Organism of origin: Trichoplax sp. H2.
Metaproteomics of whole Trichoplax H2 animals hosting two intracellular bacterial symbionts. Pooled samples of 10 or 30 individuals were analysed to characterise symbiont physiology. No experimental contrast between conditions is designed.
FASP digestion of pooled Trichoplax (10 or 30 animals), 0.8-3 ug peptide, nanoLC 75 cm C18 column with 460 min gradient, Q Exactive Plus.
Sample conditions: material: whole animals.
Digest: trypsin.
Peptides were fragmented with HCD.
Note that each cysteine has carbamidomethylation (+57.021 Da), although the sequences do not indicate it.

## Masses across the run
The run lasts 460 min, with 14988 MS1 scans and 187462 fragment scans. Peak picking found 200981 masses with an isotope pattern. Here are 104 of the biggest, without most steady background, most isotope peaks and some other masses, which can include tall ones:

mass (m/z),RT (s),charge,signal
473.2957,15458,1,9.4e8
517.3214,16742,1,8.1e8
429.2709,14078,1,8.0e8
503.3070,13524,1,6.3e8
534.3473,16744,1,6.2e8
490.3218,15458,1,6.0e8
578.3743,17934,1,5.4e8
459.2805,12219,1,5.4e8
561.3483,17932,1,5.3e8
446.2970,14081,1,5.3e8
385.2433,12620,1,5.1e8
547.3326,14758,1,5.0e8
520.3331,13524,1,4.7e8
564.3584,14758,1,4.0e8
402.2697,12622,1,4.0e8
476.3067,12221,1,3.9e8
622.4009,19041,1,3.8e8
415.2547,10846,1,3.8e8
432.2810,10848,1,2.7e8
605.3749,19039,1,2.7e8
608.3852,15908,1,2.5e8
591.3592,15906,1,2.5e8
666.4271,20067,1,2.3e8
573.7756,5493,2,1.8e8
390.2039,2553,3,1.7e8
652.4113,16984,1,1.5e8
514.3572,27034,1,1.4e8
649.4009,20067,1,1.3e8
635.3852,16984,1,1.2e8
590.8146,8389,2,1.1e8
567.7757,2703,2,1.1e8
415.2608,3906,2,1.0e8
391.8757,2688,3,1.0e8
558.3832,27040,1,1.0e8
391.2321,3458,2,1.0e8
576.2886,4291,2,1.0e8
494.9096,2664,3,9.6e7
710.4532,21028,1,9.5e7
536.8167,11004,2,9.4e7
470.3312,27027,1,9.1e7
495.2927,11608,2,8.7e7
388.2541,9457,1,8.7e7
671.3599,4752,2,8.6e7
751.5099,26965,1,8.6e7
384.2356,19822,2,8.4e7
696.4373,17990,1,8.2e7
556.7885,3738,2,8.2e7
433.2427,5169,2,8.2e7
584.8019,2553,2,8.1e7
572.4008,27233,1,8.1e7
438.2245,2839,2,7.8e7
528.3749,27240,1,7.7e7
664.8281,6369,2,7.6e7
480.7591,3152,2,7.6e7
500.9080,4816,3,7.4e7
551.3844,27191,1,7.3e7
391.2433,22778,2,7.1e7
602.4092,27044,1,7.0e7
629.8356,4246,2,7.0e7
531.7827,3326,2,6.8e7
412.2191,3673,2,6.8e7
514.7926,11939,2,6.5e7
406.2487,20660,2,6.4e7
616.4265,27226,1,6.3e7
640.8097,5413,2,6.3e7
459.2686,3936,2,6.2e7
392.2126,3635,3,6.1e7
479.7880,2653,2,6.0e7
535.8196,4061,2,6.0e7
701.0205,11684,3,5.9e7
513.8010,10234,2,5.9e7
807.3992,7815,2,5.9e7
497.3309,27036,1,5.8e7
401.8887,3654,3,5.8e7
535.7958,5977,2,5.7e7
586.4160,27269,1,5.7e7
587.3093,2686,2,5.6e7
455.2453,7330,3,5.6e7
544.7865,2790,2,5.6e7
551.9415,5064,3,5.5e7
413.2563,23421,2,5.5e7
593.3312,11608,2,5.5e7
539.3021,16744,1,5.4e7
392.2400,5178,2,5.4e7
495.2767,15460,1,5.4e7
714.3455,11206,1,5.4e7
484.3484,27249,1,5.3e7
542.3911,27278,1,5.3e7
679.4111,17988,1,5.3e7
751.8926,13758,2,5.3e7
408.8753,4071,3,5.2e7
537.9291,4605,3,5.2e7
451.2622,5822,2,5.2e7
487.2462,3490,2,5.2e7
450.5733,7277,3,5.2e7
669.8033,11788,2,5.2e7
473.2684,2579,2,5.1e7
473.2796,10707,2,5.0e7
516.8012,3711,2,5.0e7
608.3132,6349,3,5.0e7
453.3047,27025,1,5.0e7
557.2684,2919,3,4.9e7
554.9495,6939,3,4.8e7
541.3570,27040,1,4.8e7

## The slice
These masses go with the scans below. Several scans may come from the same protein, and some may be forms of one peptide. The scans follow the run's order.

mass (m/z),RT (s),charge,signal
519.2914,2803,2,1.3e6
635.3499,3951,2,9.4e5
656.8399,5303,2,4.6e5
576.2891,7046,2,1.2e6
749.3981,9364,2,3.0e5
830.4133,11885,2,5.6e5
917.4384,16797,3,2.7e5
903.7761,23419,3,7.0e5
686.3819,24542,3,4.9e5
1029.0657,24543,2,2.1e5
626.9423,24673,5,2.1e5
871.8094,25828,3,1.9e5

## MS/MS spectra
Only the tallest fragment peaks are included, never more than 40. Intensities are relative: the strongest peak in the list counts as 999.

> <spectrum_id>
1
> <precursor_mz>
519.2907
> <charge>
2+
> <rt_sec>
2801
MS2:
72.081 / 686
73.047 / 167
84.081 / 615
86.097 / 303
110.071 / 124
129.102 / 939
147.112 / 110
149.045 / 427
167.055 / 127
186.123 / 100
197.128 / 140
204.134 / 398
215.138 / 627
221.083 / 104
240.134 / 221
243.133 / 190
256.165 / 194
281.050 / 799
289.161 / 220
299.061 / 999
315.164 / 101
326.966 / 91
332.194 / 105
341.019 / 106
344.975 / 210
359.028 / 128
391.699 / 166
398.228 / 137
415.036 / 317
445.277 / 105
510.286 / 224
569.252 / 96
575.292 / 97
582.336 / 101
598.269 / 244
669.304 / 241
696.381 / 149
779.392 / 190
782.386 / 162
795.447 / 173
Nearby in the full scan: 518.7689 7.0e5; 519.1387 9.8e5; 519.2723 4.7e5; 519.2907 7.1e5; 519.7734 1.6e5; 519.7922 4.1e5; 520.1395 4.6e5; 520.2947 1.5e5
Ions assigned:
  147.11 y(1)
  204.13 y(2)
  332.19 y(3)
  445.28 y(4)
  582.34 y(5)
  696.38 y(6)
  795.45 y(7)
  398.23 y(7)^2
  243.13 b(2)
  129.10 y(1)-H2O
  186.12 y(2)-H2O
  315.16 y(3)-NH3
  575.29 b(5)-H2O
  215.14 a(2)
  510.29 p-H2O^2
  72.08 imm V
  84.08 imm K-NH3
  86.10 imm L/I
  110.07 imm H
Top candidate: EIVNHIQGK [high, 99%]

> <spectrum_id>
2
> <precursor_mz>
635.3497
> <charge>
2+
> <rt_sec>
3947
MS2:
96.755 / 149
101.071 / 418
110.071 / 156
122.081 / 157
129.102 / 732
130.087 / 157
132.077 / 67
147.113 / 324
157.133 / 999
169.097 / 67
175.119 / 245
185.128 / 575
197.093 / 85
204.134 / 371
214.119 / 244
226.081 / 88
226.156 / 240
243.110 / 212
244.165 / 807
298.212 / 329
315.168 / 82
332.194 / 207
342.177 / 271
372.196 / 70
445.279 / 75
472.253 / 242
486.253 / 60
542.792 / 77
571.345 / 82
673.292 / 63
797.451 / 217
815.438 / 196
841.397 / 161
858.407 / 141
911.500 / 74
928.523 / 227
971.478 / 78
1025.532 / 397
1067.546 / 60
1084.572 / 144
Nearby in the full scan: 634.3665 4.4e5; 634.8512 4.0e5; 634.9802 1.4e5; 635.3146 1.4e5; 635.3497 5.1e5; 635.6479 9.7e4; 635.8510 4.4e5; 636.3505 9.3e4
Ions assigned:
  147.11 y(1)
  204.13 y(2)
  332.19 y(3)
  445.28 y(4)
  815.44 y(7)
  928.52 y(8)
  214.12 b(2)
  342.18 b(3)
  129.10 y(1)-H2O
  130.09 y(1)-NH3
  315.17 y(3)-NH3
  911.50 y(8)-NH3
  197.09 b(2)-NH3
  101.07 imm Q
Top candidate: VNQLNQQLQGK [high, 99%]
Probably mixed in: AILIDRDNNPK [z=2] - b(2) 185.13, y(2) 244.17, b(3) 298.21, y(4) 472.25, b(7) 797.45, y(7) 858.41, b(9) 1025.53, y(9) 1084.57

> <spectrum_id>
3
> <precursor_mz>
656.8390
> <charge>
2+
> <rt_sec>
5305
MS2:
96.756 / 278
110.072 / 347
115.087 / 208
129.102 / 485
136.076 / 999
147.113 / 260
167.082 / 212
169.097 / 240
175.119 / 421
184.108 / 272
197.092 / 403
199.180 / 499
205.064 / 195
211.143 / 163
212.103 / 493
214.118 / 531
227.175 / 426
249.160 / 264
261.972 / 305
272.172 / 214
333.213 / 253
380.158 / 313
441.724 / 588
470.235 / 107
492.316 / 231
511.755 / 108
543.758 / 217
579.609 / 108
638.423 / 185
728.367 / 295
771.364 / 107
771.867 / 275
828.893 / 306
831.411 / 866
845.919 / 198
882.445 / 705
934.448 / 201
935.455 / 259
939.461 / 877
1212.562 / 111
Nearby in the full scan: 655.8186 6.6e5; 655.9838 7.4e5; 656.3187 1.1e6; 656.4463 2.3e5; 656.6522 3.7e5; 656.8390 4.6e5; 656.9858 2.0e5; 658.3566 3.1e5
Ions assigned:
  175.12 y(1)
  272.17 y(2)
  728.37 y(7)
  882.45 y(9)
  441.72 y(9)^2
  939.46 y(10)
  470.24 y(10)^2
  543.76 y(11)^2
  227.18 b(2)
  511.76 y(11)-CH4SO^2
  199.18 a(2)
  212.10 internal GPG
Top candidate: LLM(ox)GPGPSNASPR [high, 99%]

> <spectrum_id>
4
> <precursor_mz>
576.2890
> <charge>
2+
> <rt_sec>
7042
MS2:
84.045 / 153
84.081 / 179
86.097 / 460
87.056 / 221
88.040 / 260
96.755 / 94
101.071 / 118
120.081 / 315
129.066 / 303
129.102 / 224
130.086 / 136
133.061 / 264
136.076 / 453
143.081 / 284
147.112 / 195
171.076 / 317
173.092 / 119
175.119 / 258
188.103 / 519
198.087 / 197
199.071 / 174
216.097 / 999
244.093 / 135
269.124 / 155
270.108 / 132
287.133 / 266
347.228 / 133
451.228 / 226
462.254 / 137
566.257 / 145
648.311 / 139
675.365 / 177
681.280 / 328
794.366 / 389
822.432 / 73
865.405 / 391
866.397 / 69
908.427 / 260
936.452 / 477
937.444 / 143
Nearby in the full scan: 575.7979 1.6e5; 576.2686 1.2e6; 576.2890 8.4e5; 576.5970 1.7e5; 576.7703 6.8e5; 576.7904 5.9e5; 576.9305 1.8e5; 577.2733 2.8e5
Ions assigned:
  147.11 y(1)
  347.23 y(3)
  462.25 y(4)
  675.37 y(6)
  822.43 y(7)
  216.10 b(2)
  129.10 y(1)-H2O
  130.09 y(1)-NH3
  198.09 b(2)-H2O
  199.07 b(2)-NH3
  188.10 a(2)
  84.08 imm K-NH3
  86.10 imm L/I
  87.06 imm N
  88.04 imm D
  120.08 imm F
Top candidate: TNNFNVDSLK [high, 99%]

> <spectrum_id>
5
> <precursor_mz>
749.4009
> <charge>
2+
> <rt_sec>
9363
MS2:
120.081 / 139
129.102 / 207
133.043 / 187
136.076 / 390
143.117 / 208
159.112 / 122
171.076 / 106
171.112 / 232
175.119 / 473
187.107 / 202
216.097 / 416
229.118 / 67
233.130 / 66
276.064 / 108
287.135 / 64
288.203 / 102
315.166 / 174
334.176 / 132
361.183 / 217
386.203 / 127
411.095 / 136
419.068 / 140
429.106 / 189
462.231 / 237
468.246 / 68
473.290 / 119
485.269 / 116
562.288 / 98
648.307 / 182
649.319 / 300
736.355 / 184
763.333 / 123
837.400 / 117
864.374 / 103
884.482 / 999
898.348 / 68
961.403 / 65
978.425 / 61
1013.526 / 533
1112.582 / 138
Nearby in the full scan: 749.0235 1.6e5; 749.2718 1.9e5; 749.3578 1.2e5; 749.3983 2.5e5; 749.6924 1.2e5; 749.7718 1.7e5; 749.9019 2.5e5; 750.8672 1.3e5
Ions assigned:
  175.12 y(1)
  288.20 y(2)
  884.48 y(7)
  1013.53 y(8)
  171.11 b(2)
  386.20 b(4)
  485.27 b(5)
  468.25 b(5)-NH3
  143.12 a(2)
  287.14 internal ATN
  315.17 internal TNV
Top candidate: VATNVEPLQEEIR [high, 99%]

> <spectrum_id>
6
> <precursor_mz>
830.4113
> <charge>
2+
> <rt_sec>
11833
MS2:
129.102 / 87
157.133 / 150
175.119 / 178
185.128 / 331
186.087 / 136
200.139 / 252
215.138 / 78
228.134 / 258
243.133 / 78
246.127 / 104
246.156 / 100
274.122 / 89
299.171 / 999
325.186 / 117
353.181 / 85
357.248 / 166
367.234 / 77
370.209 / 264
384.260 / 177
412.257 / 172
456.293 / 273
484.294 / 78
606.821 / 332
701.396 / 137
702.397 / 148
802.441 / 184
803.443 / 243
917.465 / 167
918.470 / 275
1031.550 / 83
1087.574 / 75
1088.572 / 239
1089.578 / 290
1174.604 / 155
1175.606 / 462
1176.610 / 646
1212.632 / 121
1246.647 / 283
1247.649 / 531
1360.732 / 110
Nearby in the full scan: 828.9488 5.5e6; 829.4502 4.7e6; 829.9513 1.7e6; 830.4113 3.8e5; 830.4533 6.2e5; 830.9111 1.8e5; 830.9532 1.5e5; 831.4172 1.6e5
Ions assigned:
  175.12 y(1)
  803.44 y(7)
  1212.63 y(12)
  606.82 y(12)^2
  274.12 b(2)
  246.13 a(2)
Top candidate: CLSSPPGASPISFSPR [fairly high, 90%]
Probably mixed in: IANLASGLDTGSTPIAR [z=2] - b(2) 185.13, y(2) 246.16, b(3) 299.17, b(4) 412.26, y(4) 456.29, y(7) 701.40, y(8) 802.44, y(9) 917.47, y(11) 1087.57, y(12) 1174.60

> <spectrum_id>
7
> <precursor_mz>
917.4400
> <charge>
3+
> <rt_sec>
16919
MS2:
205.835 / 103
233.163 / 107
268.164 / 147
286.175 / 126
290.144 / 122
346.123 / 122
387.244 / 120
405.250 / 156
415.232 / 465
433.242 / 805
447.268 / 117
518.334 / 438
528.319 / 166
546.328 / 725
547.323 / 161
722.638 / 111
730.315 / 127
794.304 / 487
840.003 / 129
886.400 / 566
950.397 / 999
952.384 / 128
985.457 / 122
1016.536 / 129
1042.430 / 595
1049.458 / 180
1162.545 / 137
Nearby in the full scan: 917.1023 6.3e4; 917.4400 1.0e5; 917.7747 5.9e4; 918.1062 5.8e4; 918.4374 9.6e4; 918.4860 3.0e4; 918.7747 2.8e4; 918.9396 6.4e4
Ions assigned: none
Top candidate: no reliable match

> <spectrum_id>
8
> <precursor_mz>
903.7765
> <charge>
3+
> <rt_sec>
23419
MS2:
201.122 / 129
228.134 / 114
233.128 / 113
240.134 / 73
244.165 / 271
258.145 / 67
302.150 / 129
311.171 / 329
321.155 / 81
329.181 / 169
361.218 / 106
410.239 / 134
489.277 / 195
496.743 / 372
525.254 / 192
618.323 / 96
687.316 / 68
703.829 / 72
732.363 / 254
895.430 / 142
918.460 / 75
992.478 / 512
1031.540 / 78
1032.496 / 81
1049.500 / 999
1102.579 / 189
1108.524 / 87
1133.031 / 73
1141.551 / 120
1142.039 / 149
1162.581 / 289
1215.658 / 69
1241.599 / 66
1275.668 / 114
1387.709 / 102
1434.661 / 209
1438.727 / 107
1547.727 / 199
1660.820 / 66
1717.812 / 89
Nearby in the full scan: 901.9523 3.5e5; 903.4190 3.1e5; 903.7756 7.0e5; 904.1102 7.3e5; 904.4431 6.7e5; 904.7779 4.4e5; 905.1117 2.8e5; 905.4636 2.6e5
Ions assigned:
  361.22 y(3)
  489.28 y(4)
  618.32 y(5)
  732.36 y(6)
  895.43 y(7)
  992.48 y(8)
  496.74 y(8)^2
  1049.50 y(9)
  525.25 y(9)^2
  1162.58 y(10)
  1275.67 y(11)
  1438.73 y(12)
  1241.60 y(21)^2
  228.13 b(3)
  329.18 b(4)
  1108.52 b(11)
  1434.66 b(13)
  1547.73 b(14)
  1660.82 b(15)
  1133.03 y(19)-NH3^2
  311.17 b(4)-H2O
  410.24 b(5)-H2O
  201.12 internal VT
  240.13 internal GVT-H2O
  258.15 internal GVT
Top candidate: AGVTVEELGDHYYLLGPYNEQSVR [high, 99%]

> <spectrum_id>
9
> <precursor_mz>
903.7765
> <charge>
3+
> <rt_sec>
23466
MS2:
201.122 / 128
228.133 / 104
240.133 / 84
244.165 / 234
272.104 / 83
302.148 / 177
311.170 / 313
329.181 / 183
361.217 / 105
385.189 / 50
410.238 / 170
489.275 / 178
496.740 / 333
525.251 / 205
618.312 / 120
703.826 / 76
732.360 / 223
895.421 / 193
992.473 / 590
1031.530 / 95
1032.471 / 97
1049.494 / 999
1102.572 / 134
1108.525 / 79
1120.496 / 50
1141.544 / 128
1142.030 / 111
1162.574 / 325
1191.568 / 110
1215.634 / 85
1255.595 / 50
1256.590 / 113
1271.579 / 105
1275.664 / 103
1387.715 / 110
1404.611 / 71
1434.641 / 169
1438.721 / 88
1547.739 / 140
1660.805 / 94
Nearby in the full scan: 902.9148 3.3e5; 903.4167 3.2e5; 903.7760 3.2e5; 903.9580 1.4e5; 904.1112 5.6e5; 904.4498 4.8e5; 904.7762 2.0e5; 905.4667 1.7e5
Same precursor as scan 8. Shared peaks include that scan's y(7), y(8), y(8)^2, y(9), y(9)^2, y(10), y(11) and y(12).
Ions assigned:
  361.22 y(3)
  489.28 y(4)
  618.31 y(5)
  732.36 y(6)
  895.42 y(7)
  992.47 y(8)
  496.74 y(8)^2
  1049.49 y(9)
  525.25 y(9)^2
  1162.57 y(10)
  1275.66 y(11)
  1438.72 y(12)
  1141.54 y(19)^2
  228.13 b(3)
  329.18 b(4)
  1108.53 b(11)
  1271.58 b(12)
  1434.64 b(13)
  1547.74 b(14)
  1660.81 b(15)
  1032.47 y(9)-NH3
  311.17 b(4)-H2O
  410.24 b(5)-H2O
  201.12 internal VT
Top candidate: AGVTVEELGDHYYLLGPYNEQSVR [high, 99%]

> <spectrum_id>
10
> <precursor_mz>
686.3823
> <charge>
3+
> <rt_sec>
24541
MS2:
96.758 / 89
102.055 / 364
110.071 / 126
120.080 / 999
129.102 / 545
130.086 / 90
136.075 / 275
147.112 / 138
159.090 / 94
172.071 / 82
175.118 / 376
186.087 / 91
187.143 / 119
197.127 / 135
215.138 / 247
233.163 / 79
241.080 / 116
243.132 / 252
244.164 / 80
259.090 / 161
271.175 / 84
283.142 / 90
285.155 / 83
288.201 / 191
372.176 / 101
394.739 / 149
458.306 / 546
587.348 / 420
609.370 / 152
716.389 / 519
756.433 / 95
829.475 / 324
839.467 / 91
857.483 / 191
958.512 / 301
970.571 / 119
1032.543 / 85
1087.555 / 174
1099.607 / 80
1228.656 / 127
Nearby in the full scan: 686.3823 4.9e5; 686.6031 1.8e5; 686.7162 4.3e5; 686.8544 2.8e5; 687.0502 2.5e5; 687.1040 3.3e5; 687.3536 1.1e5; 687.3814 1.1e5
Ions assigned:
  175.12 y(1)
  288.20 y(2)
  458.31 y(4)
  587.35 y(5)
  716.39 y(6)
  829.48 y(7)
  958.51 y(8)
  1087.56 y(9)
  609.37 b(6)
  756.43 b(7)
  857.48 b(8)
  970.57 b(9)
  1099.61 b(10)
  1228.66 b(11)
  271.18 y(2)-NH3
  839.47 b(8)-H2O
  186.09 internal GQ
  187.14 internal TL-CO
  197.13 internal PV
  215.14 internal TL
  241.08 internal EE-H2O
  243.13 internal LE
  259.09 internal EE
  285.16 internal VGQ
  372.18 internal LEE
  102.06 imm E
  120.08 imm F
Top candidate: KPVGQVFTLEEIEEGLIR [high, 99%]

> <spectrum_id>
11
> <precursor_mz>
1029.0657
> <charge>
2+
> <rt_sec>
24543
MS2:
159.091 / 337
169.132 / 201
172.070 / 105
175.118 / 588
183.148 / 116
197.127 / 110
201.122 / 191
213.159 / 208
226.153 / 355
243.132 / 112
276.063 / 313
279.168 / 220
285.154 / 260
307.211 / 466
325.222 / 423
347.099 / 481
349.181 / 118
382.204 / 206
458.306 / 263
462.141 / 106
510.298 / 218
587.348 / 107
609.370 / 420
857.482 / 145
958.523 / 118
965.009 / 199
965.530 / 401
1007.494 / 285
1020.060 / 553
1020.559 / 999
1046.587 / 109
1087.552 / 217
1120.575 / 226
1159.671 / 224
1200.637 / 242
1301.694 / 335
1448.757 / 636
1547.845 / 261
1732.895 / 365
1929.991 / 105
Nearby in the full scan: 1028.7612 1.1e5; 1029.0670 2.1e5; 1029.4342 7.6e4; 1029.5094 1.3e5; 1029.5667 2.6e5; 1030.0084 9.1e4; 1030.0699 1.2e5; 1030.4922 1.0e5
Same neutral mass as scan 10, in a different charge state and at about the same time. Recurring here: scan 10's b(6), b(8), y(1), y(4), y(5), y(8) and y(9).
Ions assigned:
  175.12 y(1)
  458.31 y(4)
  587.35 y(5)
  958.52 y(8)
  1087.55 y(9)
  1200.64 y(10)
  1301.69 y(11)
  1448.76 y(12)
  1547.85 y(13)
  1732.90 y(15)
  965.01 y(17)^2
  226.15 b(2)
  325.22 b(3)
  510.30 b(5)
  609.37 b(6)
  857.48 b(8)
  307.21 b(3)-H2O
  1020.06 p-H2O^2
  1020.56 p-NH3^2
  169.13 internal PV-CO
  197.13 internal PV
  243.13 internal LE
  285.15 internal VGQ
  382.20 internal PVGQ
Top candidate: KPVGQVFTLEEIEEGLIR [high, 99%]

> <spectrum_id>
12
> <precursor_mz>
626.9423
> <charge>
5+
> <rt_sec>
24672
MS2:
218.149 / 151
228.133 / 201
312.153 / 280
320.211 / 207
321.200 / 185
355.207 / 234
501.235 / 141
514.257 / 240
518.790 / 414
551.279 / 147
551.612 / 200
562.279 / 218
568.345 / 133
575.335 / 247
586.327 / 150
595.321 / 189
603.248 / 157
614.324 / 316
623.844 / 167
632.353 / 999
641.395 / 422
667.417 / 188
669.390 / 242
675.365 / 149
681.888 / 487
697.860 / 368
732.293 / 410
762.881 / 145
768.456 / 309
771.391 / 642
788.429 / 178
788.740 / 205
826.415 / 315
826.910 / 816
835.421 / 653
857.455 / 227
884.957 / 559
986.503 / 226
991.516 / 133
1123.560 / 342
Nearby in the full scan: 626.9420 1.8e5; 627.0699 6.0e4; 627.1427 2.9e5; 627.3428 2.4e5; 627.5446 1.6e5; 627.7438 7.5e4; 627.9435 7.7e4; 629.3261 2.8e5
Ions assigned:
  218.15 y(2)
  355.21 y(3)
  857.46 y(7)
  986.50 y(8)
  1123.56 y(9)
  562.28 y(9)^2
  697.86 y(12)^2
  771.39 y(13)^2
  835.42 y(14)^2
  884.96 y(15)^2
  991.52 y(17)^2
  568.35 b(5)
  667.42 b(6)
  768.46 b(7)
  518.79 b(10)^2
  575.34 b(11)^2
  632.35 b(12)^2
  681.89 b(13)^2
  762.88 y(13)-NH3^2
  826.42 y(14)-H2O^2
  826.91 y(14)-NH3^2
  623.84 b(12)-NH3^2
  228.13 internal LN
  312.15 internal PDV
  595.32 internal PNGLNV
Top candidate: KKPDVVTPNGLNVVQFSALHEFQNLHAK [high, 99%]

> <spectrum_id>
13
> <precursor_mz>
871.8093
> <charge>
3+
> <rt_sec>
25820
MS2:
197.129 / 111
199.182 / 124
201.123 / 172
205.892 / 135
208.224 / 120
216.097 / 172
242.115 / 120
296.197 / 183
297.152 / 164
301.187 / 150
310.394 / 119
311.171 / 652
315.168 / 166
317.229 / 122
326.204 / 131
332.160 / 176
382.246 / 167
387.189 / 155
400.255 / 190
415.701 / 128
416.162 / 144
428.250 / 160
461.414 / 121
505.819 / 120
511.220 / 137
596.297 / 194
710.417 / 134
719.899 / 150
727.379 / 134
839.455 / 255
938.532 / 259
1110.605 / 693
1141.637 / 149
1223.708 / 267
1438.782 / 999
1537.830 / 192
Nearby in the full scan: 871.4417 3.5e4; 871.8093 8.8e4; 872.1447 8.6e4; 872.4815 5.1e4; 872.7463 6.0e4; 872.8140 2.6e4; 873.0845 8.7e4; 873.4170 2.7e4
Ions assigned:
  710.42 y(6)
  839.46 y(7)
  938.53 y(8)
  1110.61 y(10)
  1223.71 y(11)
  1438.78 y(13)
  719.90 y(13)^2
  1537.83 y(14)
  315.17 b(4)
  428.25 b(5)
  1141.64 y(21)-NH3^2
  297.15 b(4)-H2O
  596.30 b(7)-H2O
  400.26 a(5)
  201.12 internal SL
  216.10 internal SQ
  387.19 internal SLAD
Top candidate: AGVSLADIFTTVSQITAVEAEHLLK [fairly high, 90%]

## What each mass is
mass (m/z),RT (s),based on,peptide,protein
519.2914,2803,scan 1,EIVNHIQGK,Glycogen [starch] synthase (B3RJN2)
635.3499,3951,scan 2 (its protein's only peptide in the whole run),VNQLNQQLQGK,SKICH domain-containing protein (B3RPM3) (rests on one peptide)
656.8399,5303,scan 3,LLM(ox)GPGPSNASPR,Alanine--glyoxylate aminotransferase (B3RZH7)
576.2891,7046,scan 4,TNNFNVDSLK,Glycogen [starch] synthase (B3RJN2)
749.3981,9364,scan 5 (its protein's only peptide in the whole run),VATNVEPLQEEIR,Protein kinase domain-containing protein (B3RYN2) (rests on one peptide)
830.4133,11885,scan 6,CLSSPPGASPISFSPR,Alanine--glyoxylate aminotransferase (B3RZH7)
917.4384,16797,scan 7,no label,-
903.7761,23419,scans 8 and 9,AGVTVEELGDHYYLLGPYNEQSVR,Glycogen [starch] synthase (B3RJN2)
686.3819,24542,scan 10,KPVGQVFTLEEIEEGLIR,Alanine--glyoxylate aminotransferase (B3RZH7)
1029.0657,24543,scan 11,KPVGQVFTLEEIEEGLIR,Alanine--glyoxylate aminotransferase (B3RZH7)
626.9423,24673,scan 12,KKPDVVTPNGLNVVQFSALHEFQNLHAK,Glycogen [starch] synthase (B3RJN2)
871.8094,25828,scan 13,AGVSLADIFTTVSQITAVEAEHLLK,Glycogen [starch] synthase (B3RJN2)

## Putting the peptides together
- Scans 1, 4, 8, 9, 12 and 13: 5 peptides of Glycogen [starch] synthase (TRIADDRAFT_20144, B3RJN2, Trichoplax adhaerens). These scans cover residues 39-62, 235-287, 360-369 and 379-387 of its 637 residues.
- Scans 3, 6, 10 and 11: 3 peptides of Alanine--glyoxylate aminotransferase (TRIADDRAFT_26208, B3RZH7, Trichoplax adhaerens). These scans cover residues 27-39, 131-148 and 213-228 of its 399 residues.